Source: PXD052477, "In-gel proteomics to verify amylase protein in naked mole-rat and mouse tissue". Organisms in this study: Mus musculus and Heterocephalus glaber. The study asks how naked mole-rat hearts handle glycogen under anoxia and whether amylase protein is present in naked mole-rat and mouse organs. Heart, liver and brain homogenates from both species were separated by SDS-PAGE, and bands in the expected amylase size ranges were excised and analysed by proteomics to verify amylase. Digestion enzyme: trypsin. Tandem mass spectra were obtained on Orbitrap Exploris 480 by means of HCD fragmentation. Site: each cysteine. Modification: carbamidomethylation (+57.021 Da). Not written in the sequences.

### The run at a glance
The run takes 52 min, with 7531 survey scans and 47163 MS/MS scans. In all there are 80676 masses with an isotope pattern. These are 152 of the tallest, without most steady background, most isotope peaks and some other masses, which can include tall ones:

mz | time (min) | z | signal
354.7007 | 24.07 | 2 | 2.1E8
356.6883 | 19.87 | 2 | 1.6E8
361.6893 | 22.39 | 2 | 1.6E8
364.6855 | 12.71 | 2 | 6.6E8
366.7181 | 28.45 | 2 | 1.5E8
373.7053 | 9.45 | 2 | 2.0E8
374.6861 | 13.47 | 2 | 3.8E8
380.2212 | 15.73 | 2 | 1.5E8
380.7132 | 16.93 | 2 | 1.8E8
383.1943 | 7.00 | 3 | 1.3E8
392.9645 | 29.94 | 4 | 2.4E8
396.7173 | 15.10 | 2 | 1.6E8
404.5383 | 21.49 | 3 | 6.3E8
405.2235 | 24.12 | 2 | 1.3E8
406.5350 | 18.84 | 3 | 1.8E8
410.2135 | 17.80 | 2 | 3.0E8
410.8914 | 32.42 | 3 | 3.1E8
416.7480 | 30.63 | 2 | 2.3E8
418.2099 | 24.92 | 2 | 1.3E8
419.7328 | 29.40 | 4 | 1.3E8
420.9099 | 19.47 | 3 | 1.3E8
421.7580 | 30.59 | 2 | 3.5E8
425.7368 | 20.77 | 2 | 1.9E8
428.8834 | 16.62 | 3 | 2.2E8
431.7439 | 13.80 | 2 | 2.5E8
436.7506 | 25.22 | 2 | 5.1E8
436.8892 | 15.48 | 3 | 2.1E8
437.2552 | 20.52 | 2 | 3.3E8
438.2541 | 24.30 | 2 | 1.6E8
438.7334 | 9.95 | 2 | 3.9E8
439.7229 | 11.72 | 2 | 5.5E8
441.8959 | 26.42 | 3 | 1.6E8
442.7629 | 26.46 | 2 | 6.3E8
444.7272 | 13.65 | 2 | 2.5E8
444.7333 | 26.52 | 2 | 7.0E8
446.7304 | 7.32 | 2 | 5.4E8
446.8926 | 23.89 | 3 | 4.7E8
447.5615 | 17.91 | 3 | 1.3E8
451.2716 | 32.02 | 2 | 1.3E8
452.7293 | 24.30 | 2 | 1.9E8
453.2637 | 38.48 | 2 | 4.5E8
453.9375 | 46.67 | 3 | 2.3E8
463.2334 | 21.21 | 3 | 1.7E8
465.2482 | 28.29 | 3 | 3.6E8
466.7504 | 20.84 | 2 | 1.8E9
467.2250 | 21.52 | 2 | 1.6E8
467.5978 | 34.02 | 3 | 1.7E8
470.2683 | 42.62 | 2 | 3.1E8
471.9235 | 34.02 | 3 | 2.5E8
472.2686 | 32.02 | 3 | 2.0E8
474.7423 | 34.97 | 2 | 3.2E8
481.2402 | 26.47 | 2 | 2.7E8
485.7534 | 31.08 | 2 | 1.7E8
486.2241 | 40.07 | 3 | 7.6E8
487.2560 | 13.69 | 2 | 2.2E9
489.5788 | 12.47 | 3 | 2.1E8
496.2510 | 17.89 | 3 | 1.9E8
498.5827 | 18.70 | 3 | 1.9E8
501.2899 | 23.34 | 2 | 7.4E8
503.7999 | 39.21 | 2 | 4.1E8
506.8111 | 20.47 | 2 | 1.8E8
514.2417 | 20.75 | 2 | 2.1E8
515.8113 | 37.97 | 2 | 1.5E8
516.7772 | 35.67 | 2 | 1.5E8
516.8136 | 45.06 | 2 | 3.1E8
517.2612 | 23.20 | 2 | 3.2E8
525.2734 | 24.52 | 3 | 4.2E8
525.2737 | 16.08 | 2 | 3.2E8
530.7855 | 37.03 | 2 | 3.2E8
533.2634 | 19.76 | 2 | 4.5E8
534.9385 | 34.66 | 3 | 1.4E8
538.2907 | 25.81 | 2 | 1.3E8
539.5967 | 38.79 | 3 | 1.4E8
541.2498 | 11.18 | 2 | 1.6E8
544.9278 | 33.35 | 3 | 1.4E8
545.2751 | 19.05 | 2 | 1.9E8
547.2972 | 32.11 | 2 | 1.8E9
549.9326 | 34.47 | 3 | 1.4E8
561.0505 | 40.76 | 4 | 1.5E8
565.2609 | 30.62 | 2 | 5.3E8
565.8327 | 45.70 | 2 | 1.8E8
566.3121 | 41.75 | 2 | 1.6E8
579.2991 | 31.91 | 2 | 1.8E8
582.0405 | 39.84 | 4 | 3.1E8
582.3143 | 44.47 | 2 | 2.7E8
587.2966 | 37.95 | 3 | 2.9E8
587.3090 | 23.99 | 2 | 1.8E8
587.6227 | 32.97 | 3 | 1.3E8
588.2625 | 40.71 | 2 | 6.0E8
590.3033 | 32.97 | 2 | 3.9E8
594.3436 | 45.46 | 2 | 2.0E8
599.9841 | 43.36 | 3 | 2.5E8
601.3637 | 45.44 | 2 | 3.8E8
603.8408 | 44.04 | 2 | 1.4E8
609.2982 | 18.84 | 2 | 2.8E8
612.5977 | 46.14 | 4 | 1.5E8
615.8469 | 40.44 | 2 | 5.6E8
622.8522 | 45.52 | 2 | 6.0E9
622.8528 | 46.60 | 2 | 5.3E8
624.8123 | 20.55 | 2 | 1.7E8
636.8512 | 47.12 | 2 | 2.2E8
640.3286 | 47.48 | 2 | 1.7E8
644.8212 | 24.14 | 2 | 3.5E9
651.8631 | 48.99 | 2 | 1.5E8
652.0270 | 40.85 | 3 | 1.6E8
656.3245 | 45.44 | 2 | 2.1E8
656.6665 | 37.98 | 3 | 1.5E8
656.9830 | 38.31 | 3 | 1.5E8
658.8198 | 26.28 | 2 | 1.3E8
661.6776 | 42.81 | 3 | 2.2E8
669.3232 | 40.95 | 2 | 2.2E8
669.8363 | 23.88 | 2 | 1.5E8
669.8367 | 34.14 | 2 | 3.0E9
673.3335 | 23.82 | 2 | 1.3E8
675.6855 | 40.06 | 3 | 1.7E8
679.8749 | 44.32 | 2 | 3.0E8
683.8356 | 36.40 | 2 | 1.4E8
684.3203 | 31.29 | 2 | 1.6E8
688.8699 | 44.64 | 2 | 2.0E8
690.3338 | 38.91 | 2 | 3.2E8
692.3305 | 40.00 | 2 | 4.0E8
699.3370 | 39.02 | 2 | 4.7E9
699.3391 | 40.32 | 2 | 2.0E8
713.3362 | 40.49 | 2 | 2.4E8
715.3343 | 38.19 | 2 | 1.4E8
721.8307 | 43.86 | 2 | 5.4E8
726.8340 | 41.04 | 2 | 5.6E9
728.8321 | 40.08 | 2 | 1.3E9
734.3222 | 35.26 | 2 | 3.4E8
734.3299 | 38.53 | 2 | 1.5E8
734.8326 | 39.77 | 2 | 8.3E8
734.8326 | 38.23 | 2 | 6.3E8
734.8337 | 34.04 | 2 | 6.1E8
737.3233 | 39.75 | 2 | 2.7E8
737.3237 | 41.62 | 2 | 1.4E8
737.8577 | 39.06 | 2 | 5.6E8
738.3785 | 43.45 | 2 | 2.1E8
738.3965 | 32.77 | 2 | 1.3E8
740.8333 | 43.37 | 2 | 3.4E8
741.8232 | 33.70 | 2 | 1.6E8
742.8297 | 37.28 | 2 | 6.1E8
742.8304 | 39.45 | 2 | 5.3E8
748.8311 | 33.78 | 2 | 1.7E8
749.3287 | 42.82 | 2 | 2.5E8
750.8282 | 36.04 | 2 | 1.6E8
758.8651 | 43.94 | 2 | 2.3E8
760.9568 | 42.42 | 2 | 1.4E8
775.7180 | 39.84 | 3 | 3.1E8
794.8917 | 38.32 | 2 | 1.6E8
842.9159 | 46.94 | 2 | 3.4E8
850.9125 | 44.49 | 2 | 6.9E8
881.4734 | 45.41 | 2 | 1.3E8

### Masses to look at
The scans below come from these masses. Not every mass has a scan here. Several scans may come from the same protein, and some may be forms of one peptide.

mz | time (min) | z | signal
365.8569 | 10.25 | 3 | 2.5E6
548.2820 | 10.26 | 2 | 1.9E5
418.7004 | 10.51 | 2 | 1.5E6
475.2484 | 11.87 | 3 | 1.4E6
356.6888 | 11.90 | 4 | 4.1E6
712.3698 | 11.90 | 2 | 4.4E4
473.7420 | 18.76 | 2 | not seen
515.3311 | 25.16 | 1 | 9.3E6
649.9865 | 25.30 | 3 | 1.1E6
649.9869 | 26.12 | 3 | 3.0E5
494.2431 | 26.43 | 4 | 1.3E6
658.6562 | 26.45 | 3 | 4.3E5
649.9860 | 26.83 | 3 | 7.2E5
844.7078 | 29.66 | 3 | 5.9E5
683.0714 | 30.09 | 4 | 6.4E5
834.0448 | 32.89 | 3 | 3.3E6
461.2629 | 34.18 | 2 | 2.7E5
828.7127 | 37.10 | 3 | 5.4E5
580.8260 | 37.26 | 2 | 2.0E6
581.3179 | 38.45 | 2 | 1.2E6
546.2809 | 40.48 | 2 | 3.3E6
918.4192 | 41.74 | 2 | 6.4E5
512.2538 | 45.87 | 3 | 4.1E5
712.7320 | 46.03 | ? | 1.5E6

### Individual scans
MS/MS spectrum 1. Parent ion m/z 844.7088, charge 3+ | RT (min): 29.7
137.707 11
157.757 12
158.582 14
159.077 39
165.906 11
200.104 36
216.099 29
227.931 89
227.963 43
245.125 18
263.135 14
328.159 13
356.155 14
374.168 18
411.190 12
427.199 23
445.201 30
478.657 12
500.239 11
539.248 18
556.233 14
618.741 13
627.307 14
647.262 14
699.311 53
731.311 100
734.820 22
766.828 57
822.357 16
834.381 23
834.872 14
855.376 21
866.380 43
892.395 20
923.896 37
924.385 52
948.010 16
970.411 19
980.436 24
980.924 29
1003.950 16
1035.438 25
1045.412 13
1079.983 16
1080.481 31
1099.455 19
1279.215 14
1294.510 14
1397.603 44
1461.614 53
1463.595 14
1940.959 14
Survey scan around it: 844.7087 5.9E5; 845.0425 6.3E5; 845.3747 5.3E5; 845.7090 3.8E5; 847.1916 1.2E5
Annotated peaks: 731.31 y12^2+ | 766.83 y13^2+ | 1461.61 y12 | 699.31 y12-CH4SO^2+ | 866.38 y15^2+ | 159.08 b2 | 923.90 y16^2+ | 200.10 internal QA | 1080.48 y19^2+ 13C | 445.20 b5 | 216.10 internal SQ | 1035.44 y18-H2O^2+ | 980.44 y17^2+ | 834.38 y15-CH4SO^2+ | 427.20 b5-H2O | 855.38 y6 | 1099.46 y8 | 970.41 y7 | 374.17 b4 | 245.13 y2-NH3 | 1079.98 y19^2+ | 822.36 y14-NH3^2+ | 1003.95 b19-H2O^2+ | 556.23 b6-NH3 | 647.26 y10^2+ | 356.16 b4-H2O | 618.74 y9^2+
Match: TGSQAQLDAQAPAGHEDW[+31.9898]EM[+15.9949]VSR - 0.85

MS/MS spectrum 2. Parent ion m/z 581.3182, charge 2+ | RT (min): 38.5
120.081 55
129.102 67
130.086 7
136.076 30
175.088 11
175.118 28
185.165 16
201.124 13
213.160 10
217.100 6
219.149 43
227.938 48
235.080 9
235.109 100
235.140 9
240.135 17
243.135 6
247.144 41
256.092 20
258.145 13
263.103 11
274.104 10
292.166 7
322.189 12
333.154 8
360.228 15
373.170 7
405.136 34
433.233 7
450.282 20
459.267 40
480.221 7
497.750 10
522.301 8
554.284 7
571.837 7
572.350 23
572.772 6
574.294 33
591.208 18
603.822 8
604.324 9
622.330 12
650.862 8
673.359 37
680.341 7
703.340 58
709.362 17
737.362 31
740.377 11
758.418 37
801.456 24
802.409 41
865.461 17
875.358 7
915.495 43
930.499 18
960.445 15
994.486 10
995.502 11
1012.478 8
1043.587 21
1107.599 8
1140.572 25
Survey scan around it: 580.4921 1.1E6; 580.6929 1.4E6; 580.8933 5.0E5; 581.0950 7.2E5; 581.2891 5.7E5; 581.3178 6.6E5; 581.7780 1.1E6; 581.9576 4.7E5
Annotated peaks: 703.34 y7 | 120.08 F immonium | 219.15 a2 | 915.50 y9 | 802.41 y8 | 247.14 b2 | 459.27 y5 | 574.29 y6 | 175.12 y1 | 360.23 b3
Match: FVLVEN[+0.9840]GGVAR - 0.99

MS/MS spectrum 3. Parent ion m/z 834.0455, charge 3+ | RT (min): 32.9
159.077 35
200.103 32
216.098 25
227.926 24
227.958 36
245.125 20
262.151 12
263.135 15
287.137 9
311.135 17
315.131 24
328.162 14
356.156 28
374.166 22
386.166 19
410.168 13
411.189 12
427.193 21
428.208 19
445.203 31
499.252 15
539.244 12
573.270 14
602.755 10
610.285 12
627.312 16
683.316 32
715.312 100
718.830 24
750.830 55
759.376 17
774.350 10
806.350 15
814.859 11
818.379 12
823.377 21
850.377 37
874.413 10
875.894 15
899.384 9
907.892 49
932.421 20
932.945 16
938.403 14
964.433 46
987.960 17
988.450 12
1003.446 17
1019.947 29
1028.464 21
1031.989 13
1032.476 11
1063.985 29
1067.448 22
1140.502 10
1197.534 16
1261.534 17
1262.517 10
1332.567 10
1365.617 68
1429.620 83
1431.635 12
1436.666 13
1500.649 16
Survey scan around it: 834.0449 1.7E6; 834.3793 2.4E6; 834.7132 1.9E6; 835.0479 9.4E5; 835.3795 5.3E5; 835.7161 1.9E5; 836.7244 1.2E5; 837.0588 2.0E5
Against scan 1, this peptide measures about 31.99 Da lighter. The peaks in common include scan 1's b2, b4 and b5. Moved by the same mass, divided by the ion's charge: that scan's y6 to 823.38, y7 to 938.40, y8 to 1067.45, y9^2+ to 602.76, y12 to 1429.62.
Annotated peaks: 715.31 y12^2+ | 1429.62 y12 | 1365.62 y12-CH4SO | 750.83 y13^2+ | 907.89 y16^2+ | 964.43 y17^2+ | 850.38 y15^2+ | 159.08 b2 | 200.10 internal QA | 683.32 y12-CH4SO^2+ | 445.20 b5 | 1063.99 y19^2+ | 1019.95 y18-NH3^2+ | 356.16 b4-H2O | 216.10 internal SQ | 718.83 y13-CH4SO^2+ | 315.13 internal DAQ | 374.17 b4 | 1067.45 y8 | 1028.46 y18^2+ | 427.19 b5-H2O | 823.38 y6 | 932.42 b18^2+ | 245.13 y2-NH3 | 386.17 internal DAQA | 759.38 y6-CH4SO | 1003.45 y8-CH4SO | 1261.53 y10 | 1197.53 y10-CH4SO | 1500.65 y13 | 875.89 y16-CH4SO^2+ | 806.35 y6-NH3 | 328.16 internal QAQ | 573.27 b6 | 938.40 y7 | 1031.99 y19-CH4SO^2+ | 262.15 y2 | 818.38 y15-CH4SO^2+ | 814.86 y14^2+ | 1332.57 y11 | 602.76 y9^2+ | 1140.50 y9-CH4SO | 287.14 internal SQA | 899.38 y16-NH3^2+
Match: TGSQAQLDAQAPAGHEDWEM[+15.9949]VSR - 0.99

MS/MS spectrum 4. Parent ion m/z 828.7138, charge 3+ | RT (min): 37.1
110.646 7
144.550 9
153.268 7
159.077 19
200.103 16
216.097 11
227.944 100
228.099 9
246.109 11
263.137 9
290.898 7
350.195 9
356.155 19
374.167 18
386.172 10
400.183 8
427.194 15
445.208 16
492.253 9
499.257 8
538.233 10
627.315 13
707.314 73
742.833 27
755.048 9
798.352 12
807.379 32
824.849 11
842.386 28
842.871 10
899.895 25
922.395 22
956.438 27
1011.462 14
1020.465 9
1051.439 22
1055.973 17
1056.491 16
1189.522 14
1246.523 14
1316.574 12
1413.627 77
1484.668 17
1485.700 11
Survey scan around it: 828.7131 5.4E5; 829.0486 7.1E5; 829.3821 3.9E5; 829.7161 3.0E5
Against scan 3, the neutral mass is about 16.00 Da lighter. The peaks in common include scan 3's b2, b4 and b5. Moved by the same mass: scan 3's y6 to 807.38, y7 to 922.40, y8 to 1051.44, y11 to 1316.57, y12 to 1413.63.
Annotated peaks: 1413.63 y12 | 707.31 y12^2+ | 807.38 y6 | 842.39 y15^2+ | 742.83 y13^2+ | 956.44 y17^2+ | 899.90 y16^2+ | 922.40 y7 | 1051.44 y8 | 356.16 b4-H2O | 159.08 b2 | 374.17 b4 | 1055.97 y19^2+ | 1484.67 y13 | 200.10 internal QA | 445.21 b5 | 427.19 b5-H2O | 1011.46 y18-H2O^2+ | 1316.57 y11 | 798.35 y14-NH3^2+ | 216.10 internal SQ | 246.11 b3 | 228.10 b3-H2O | 492.25 y4 | 1020.47 y18^2+
Match: TGSQAQLDAQAPAGHEDWEMVSR - 0.99

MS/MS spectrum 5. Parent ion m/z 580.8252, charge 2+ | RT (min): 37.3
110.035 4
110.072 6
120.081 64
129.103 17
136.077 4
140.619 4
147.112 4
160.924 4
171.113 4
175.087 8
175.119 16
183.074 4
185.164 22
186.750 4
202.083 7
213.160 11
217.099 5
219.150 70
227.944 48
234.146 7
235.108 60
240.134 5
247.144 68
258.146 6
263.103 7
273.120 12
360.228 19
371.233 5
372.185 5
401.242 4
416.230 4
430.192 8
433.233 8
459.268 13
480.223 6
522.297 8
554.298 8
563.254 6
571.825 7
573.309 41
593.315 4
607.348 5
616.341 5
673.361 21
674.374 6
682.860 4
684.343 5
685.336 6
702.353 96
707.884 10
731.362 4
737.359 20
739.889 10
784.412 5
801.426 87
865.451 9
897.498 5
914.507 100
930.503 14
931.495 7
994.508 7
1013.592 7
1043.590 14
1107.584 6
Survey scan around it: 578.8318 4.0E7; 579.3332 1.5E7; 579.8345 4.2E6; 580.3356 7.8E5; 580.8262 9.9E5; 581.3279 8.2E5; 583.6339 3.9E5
Compared with scan 2, this peptide measures about 0.99 Da lighter. The peaks in common include scan 2's b2, b3, y1 and y5. Moved by the same mass: that scan's y6 to 573.31, y7 to 702.35, y8 to 801.43, y9 to 914.51.
Annotated peaks: 914.51 y9 | 702.35 y7 | 801.43 y8 | 219.15 a2 | 247.14 b2 | 120.08 F immonium | 573.31 y6 | 185.16 internal VL-CO | 360.23 b3 | 175.12 y1 | 459.27 y5 | 213.16 internal VL | 571.83 precursor-H2O^2+ | 684.34 y7-H2O | 171.11 internal VA
Match: FVLVENGGVAR - 0.99

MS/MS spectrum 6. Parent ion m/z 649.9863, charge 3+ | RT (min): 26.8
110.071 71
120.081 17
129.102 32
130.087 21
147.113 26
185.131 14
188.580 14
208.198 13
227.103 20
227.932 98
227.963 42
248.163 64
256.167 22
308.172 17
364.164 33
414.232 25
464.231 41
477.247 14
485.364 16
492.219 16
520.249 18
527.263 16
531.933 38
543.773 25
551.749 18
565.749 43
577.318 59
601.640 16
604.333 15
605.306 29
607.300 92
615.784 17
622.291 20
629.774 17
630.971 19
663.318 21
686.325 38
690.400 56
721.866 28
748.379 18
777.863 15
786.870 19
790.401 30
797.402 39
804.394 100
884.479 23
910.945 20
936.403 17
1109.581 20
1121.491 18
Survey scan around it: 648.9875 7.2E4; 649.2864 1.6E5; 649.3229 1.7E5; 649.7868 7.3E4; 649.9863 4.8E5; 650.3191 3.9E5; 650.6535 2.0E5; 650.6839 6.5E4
Annotated peaks: 607.30 y16^3+ | 110.07 H immonium | 248.16 y2 | 577.32 y5 | 690.40 y6 | 464.23 y4 | 797.40 y14^2+ | 686.33 b13^2+ | 129.10 y1-H2O | 605.31 b6 | 147.11 y1 | 414.23 y7^2+ | 543.77 y10^2+ | 884.48 y8 | 663.32 y12-H2O^2+ | 130.09 y1-NH3 | 1121.49 b11 | 629.77 b12^2+ | 308.17 internal GHL | 492.22 b5 | 777.86 b15-NH3^2+ | 477.25 internal PEHL
Match: GAPEHLQESN[+0.9840]GHLISETK - 0.95

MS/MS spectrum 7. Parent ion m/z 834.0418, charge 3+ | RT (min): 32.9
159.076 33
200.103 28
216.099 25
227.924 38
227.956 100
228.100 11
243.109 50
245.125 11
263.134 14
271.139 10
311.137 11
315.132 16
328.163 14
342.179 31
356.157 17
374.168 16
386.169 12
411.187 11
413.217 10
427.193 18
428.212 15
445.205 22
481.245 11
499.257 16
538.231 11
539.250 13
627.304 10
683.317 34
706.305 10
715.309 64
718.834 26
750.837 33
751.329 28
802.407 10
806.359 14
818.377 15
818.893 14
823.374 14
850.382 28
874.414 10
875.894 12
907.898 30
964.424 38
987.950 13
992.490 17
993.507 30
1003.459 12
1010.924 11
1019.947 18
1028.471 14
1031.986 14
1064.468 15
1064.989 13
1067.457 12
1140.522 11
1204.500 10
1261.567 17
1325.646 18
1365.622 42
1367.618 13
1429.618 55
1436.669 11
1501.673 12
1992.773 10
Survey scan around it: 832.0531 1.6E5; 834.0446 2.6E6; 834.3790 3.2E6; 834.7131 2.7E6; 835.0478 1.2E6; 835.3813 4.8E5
The same precursor as scan 3 and at about the same time. Shared peaks include that scan's y8, y12, y12^2+, y13^2+, y15^2+, y16^2+, y17^2+ and y18^2+.
Annotated peaks: 715.31 y12^2+ | 1429.62 y12 | 1365.62 y12-CH4SO | 964.42 y17^2+ | 683.32 y12-CH4SO^2+ | 159.08 b2 | 750.84 y13^2+ | 907.90 y16^2+ | 850.38 y15^2+ | 718.83 y13-CH4SO^2+ | 445.21 b5 | 427.19 b5-H2O | 1019.95 y18-NH3^2+ | 356.16 b4-H2O | 315.13 internal DAQ | 374.17 b4 | 818.38 y15-CH4SO^2+ | 428.21 internal AQLD | 806.36 y6-NH3 | 823.37 y6 | 1028.47 y18^2+ | 328.16 internal QAQ | 987.95 b19-H2O^2+ | 386.17 internal DAQA | 875.89 y16-CH4SO^2+ | 1067.46 y8 | 245.13 y2-NH3 | 228.10 b3-H2O | 1204.50 y9 | 271.14 internal AQA | 706.31 y12-H2O^2+
Match: TGSQAQLDAQAPAGHEDWEM[+15.9949]VSR - 0.99

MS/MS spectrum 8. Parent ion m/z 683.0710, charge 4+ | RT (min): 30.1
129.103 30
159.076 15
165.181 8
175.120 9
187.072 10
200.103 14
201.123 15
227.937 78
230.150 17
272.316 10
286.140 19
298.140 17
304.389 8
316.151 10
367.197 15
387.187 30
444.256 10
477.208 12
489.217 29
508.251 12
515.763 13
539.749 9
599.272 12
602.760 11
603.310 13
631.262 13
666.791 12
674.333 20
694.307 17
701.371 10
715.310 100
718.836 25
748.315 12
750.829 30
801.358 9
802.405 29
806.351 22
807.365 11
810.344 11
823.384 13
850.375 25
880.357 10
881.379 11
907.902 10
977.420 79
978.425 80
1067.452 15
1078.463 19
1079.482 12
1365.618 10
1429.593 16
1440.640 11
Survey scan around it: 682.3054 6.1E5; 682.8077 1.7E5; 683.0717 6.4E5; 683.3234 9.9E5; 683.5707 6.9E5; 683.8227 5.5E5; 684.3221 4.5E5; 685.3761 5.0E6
Against scan 3, this peptide measures about 229.14 Da heavier. Shared peaks include scan 3's y6, y8, y9^2+, y12, y12^2+, y13^2+, y15^2+ and y16^2+. Shifted by that mass: scan 3's b4 to 603.31 (b6 here), b6 to 802.41 (b8 here).
Annotated peaks: 715.31 y12^2+ | 750.83 y13^2+ | 802.41 b8 | 718.84 y13-CH4SO^2+ | 850.38 y15^2+ | 806.35 y6-NH3 | 230.15 b2 | 1429.59 y12 | 1067.45 y8 | 823.38 y6 | 631.26 y10^2+ | 515.76 b10^2+ | 603.31 b6 | 666.79 y11^2+ | 508.25 y4 | 477.21 y12^3+ | 599.27 y10-CH4SO^2+ | 602.76 y9^2+ | 907.90 y16^2+ | 1365.62 y12-CH4SO | 444.26 y4-CH4SO | 175.12 y1
Match: TKTGSQAQLDAQAPAGHEDWEM[+15.9949]VSR - 0.99

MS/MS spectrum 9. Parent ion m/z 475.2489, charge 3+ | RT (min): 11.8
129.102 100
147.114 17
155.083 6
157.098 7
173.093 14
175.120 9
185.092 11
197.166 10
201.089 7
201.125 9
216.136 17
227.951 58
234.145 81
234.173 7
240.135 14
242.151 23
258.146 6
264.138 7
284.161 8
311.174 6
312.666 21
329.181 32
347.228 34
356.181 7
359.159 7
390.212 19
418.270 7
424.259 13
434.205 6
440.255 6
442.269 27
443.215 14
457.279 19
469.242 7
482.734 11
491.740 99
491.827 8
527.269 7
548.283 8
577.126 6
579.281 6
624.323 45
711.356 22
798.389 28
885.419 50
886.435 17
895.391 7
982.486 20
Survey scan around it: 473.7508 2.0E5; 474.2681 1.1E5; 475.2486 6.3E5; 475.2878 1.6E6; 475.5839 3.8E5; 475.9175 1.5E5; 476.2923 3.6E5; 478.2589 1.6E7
Annotated peaks: 491.74 y9^2+ | 885.42 y8 | 624.32 y5 | 329.18 b3 | 798.39 y7 | 442.27 b4 | 711.36 y6 | 312.67 y5^2+ | 982.49 y9 | 390.21 y3 | 240.14 internal EK-H2O | 443.22 y8^2+ | 173.09 a2 | 424.26 b4-H2O | 482.73 y9-H2O^2+ | 185.09 internal PS | 175.12 y1 | 548.28 y10^2+ | 359.16 internal PSSS | 527.27 y4 | 201.09 b2 | 264.14 y4^2+ | 356.18 y6^2+ | 469.24 precursor-H2O^3+ | 157.10 internal PS-CO | 311.17 b3-H2O | 434.21 y8-H2O^2+ | 258.15 internal EK
Match: AEKLPSSSPHTNR - 0.99

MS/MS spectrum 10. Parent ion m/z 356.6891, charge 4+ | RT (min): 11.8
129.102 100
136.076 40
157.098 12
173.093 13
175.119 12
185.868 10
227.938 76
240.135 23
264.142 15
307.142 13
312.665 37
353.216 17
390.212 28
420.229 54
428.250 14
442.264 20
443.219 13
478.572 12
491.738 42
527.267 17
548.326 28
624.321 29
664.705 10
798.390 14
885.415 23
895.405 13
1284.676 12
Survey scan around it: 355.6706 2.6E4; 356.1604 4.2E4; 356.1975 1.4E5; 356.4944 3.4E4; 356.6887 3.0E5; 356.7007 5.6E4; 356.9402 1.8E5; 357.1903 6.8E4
The same neutral mass as scan 9, at another charge and at about the same time. Recurring here: that scan's y4, y4^2+, y5, y5^2+, y7, y8, y8^2+ and y9^2+.
Annotated peaks: 491.74 y9^2+ | 312.67 y5^2+ | 624.32 y5 | 390.21 y3 | 885.42 y8 | 442.26 b4 | 527.27 y4 | 264.14 y4^2+ | 798.39 y7 | 443.22 y8^2+ | 173.09 a2 | 175.12 y1
Match: AEKLPSSSPHTNR - 0.99

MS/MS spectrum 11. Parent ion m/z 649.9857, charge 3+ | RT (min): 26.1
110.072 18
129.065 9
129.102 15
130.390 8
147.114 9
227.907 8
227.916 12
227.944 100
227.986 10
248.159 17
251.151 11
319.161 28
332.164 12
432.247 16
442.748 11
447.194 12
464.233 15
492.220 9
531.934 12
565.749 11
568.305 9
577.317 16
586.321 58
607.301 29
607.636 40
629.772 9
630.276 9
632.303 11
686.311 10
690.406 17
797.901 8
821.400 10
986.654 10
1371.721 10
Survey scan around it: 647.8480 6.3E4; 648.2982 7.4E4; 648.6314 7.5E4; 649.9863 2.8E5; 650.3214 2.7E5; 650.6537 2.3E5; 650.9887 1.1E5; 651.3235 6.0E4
Same precursor as scan 6. Shared peaks include that scan's b5, b12^2+, b13^2+, y1, y2, y4, y5 and y6.
Annotated peaks: 110.07 H immonium | 690.41 y6 | 248.16 y2 | 577.32 y5 | 464.23 y4 | 129.10 y1-H2O | 442.75 y8^2+ | 686.31 b13^2+ | 147.11 y1 | 630.28 b12^2+ 13C | 129.07 b2 | 492.22 b5 | 629.77 b12^2+
Match: GAPEHLQESN[+0.9840]GHLISETK - 0.85

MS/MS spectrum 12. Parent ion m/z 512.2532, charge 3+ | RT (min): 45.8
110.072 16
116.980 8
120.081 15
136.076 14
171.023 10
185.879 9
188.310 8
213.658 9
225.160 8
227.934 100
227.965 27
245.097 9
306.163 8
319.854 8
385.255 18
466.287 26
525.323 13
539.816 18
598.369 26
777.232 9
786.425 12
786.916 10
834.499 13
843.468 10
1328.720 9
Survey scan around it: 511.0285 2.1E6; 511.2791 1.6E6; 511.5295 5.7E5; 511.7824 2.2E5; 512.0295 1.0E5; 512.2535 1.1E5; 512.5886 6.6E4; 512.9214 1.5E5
Annotated peaks: nothing assigned
Match: not identified

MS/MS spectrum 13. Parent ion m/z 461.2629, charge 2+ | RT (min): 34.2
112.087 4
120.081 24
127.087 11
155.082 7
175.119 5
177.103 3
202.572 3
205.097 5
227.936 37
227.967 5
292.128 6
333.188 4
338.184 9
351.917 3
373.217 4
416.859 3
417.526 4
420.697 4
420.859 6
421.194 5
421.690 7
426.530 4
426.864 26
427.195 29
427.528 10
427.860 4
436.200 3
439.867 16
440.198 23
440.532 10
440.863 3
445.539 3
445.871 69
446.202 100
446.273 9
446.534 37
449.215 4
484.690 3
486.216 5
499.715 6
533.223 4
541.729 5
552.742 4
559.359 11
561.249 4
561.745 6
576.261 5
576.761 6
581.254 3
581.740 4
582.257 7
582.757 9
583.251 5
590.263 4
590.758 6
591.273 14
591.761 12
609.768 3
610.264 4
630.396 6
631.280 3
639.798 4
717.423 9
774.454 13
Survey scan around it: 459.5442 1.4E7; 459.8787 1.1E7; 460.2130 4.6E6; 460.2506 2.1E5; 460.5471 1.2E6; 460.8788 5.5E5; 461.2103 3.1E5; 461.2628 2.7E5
Annotated peaks: 120.08 F immonium | 774.45 y8 | 559.36 y5 | 446.27 y4 | 717.42 y7 | 630.40 y6 | 292.13 b3 | 175.12 y1 | 205.10 b2 | 333.19 y3 | 112.09 R-NH3 immonium | 177.10 a2
Match: FGSALISAR - 0.90

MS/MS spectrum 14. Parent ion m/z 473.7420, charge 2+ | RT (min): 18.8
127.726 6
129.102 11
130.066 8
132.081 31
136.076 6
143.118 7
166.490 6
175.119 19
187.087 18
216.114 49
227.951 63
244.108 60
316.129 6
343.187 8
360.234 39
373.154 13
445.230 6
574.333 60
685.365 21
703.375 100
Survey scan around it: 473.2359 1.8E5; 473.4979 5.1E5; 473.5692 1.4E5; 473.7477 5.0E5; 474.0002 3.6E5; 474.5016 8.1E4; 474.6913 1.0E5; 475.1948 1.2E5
Annotated peaks: 703.38 y6 | 574.33 y5 | 244.11 b2 | 216.11 a2 | 360.23 y3 | 685.37 y6-H2O | 175.12 y1 | 373.15 b3 | 343.19 y6-H2O^2+ | 445.23 y7^2+ | 316.13 internal WE
Match: GWEVDGKR - 0.99

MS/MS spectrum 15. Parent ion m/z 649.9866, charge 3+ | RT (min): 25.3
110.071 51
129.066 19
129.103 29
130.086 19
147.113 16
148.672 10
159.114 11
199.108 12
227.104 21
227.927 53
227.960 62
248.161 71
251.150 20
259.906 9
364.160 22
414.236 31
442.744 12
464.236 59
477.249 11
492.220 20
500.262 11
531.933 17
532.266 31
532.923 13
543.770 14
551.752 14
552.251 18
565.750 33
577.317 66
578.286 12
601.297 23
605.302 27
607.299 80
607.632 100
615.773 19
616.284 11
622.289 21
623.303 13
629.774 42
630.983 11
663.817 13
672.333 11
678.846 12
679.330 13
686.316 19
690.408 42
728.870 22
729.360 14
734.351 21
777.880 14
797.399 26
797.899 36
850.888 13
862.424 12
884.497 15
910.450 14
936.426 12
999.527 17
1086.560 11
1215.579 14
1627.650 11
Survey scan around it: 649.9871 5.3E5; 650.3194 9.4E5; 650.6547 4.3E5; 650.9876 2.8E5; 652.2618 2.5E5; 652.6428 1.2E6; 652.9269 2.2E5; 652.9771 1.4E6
The same precursor as scan 6, but 2 min earlier. Shared peaks include that scan's y4, y5, y6, y7^2+, y8, y10^2+, y14^2+ and y16^3+.
Annotated peaks: 607.63 y16^3+ 13C | 607.30 y16^3+ | 248.16 y2 | 577.32 y5 | 464.24 y4 | 110.07 H immonium | 690.41 y6 | 629.77 b12^2+ | 797.90 y14^2+ 13C | 414.24 y7^2+ | 129.10 y1-H2O | 605.30 b6 | 797.40 y14^2+ | 728.87 y13^2+ | 364.16 internal PEH | 734.35 b14-NH3^2+ | 227.10 internal PE | 251.15 internal HL | 492.22 b5 | 129.07 b2 | 686.32 b13^2+ | 130.09 y1-NH3 | 552.25 b11-H2O^2+ | 999.53 y9 | 147.11 y1 | 884.50 y8 | 543.77 y10^2+ | 910.45 y16^2+ | 1215.58 y11 | 663.82 y12-NH3^2+ | 850.89 b16^2+ | 442.74 y8^2+ | 199.11 internal PE-CO | 630.98 y17^3+ | 500.26 y9^2+ | 672.33 y12^2+ | 1086.56 y10 | 477.25 internal PEHL
Match: GAPEHLQESN[+0.9840]GHLISETK - 0.99

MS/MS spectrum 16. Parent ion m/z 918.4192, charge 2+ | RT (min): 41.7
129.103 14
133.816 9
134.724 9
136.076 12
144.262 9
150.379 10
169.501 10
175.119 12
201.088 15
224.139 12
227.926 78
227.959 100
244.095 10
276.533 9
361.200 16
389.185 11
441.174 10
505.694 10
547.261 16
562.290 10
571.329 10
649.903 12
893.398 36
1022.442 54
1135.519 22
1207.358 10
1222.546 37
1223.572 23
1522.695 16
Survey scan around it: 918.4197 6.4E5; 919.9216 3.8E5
Annotated peaks: 1022.44 y8 | 1222.55 y10 | 893.40 y7 | 1135.52 y9 | 361.20 y2 | 547.26 y4 | 201.09 b2 | 175.12 y1
Match: EALGNESLESCVGEWR - 0.99

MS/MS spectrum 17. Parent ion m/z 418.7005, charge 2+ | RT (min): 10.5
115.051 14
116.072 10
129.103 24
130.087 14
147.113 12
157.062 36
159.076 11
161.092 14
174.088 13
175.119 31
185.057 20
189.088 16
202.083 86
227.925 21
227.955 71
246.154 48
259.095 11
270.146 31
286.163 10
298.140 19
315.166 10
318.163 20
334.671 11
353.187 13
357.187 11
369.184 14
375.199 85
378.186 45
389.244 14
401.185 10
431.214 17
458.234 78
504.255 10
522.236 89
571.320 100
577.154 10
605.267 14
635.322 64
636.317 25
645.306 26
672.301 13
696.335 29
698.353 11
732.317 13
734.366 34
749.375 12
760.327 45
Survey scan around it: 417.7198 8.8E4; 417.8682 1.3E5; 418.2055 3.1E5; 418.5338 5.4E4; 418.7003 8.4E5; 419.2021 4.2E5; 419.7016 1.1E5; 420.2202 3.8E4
Annotated peaks: 571.32 y5-CH4SO | 522.24 y4 | 202.08 b2 | 375.20 y3 | 458.23 y4-CH4SO | 635.32 y5 | 246.15 y2 | 175.12 y1 | 318.16 y5^2+ | 185.06 b2-NH3 | 298.14 b3-NH3 | 174.09 a2 | 357.19 y3-H2O | 315.17 b3 | 286.16 y5-CH4SO^2+
Match: SNLM[+15.9949]EAR - 0.99

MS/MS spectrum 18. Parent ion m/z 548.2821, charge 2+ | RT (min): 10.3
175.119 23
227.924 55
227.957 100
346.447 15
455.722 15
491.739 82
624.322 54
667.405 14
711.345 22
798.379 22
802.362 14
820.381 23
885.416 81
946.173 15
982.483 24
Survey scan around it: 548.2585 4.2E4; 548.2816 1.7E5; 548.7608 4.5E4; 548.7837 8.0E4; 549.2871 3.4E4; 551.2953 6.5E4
Relative to scan 9, the neutral mass is about 328.18 Da lighter. Shared peaks include that scan's y1, y5, y6, y7, y8, y9 and y9^2+.
Annotated peaks: 491.74 y9^2+ | 885.42 y8 | 624.32 y5 | 982.48 y9 | 175.12 y1 | 798.38 y7 | 711.35 y6
Match: LPSSSPHTNR - 0.99

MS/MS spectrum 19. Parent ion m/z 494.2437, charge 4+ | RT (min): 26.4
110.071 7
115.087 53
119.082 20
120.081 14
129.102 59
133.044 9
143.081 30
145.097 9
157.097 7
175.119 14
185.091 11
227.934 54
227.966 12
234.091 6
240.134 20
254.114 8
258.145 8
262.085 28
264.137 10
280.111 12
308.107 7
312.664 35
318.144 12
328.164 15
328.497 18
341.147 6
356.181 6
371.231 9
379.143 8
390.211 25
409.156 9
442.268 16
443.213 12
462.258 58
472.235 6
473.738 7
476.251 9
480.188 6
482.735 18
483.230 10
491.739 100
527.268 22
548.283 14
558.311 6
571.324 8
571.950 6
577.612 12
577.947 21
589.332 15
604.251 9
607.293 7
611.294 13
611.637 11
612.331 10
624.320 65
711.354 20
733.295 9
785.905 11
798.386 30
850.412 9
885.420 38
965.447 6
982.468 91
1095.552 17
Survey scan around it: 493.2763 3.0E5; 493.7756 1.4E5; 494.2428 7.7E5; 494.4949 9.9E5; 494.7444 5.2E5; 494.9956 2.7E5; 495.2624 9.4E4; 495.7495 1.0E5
Relative to scan 10, this peptide measures about 550.22 Da heavier. Recurring here: that scan's y4, y4^2+, y5, y5^2+, y7, y8, y8^2+ and y9^2+.
Annotated peaks: 491.74 y9^2+ | 982.47 y9 | 624.32 y5 | 115.09 a2 | 885.42 y8 | 312.66 y5^2+ | 798.39 y7 | 143.08 b2 | 262.09 internal TC | 390.21 y3 | 527.27 y4 | 577.95 y15^3+ 13C | 240.13 internal EK-H2O | 711.35 y6 | 328.50 y9^3+ 13C | 482.74 y9-H2O^2+ | 1095.55 y10 | 442.27 internal AEKL | 328.16 y9^3+ | 120.08 F immonium | 175.12 y1 | 548.28 y10^2+ | 611.29 y16^3+ | 443.21 y8^2+ | 577.61 y15^3+ | 280.11 internal CF-CO | 785.91 y14^2+ | 185.09 internal PS | 264.14 y4^2+ | 612.33 y11^2+ | 483.23 y9-NH3^2+ | 733.30 b7-H2O | 371.23 internal EKL | 409.16 internal TCF | 476.25 internal FAEK | 133.04 C(cam) immonium | 604.25 b6-H2O | 379.14 internal CFA | 258.15 internal EK | 308.11 internal CF | 157.10 internal PS-CO | 607.29 y5-NH3 | 110.07 H immonium | 965.45 y9-NH3 | 480.19 internal ATCF | 356.18 y6^2+ | 234.09 internal TC-CO
Match: AATCFAEKLPSSSPHTNR - 0.99

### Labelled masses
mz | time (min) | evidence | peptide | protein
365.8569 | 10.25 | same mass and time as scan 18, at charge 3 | LPSSSPHTNR | Stbd1
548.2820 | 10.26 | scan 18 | LPSSSPHTNR | Stbd1
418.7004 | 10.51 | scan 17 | SNLM[+15.9949]EAR | Stbd1
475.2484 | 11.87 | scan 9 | AEKLPSSSPHTNR | Stbd1
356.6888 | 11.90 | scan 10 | AEKLPSSSPHTNR | Stbd1
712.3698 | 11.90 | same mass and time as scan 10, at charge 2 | AEKLPSSSPHTNR | Stbd1
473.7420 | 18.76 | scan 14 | GWEVDGKR | Stbd1
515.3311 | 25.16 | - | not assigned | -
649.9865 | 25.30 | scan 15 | GAPEHLQESN[+0.9840]GHLISETK | Stbd1
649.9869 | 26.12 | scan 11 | GAPEHLQESN[+0.9840]GHLISETK | Stbd1
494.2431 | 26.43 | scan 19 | AATCFAEKLPSSSPHTNR | Stbd1
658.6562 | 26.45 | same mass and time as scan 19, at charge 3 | AATCFAEKLPSSSPHTNR | Stbd1
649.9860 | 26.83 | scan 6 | GAPEHLQESN[+0.9840]GHLISETK | Stbd1
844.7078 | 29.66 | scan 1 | TGSQAQLDAQAPAGHEDW[+31.9898]EM[+15.9949]VSR | Stbd1
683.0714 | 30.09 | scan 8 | TKTGSQAQLDAQAPAGHEDWEM[+15.9949]VSR | Stbd1
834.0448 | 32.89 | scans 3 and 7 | TGSQAQLDAQAPAGHEDWEM[+15.9949]VSR | Stbd1
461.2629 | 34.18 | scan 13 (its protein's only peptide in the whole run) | FGSALISAR | Gpld1 (rests on one peptide)
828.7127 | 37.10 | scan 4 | TGSQAQLDAQAPAGHEDWEMVSR | Stbd1
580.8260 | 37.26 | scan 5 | FVLVENGGVAR | Stbd1
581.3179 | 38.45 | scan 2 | FVLVEN[+0.9840]GGVAR | Stbd1
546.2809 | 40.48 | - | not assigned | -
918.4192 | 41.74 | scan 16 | EALGNESLESCVGEWR | Stbd1
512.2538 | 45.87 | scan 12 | not assigned | -
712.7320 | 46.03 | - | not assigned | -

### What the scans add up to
- Scans 1, 2, 3, 4, 5, 6, 7, 8, 9, 10, 11, 14, 15, 16, 17, 18 and 19: 10 peptides of Starch-binding domain-containing protein 1 (Stbd1, A0AAX6PBR9, Heterocephalus glaber). These scans cover residues 44-61, 64-79, 89-131, 159-173 and 245-255 of its 280 residues.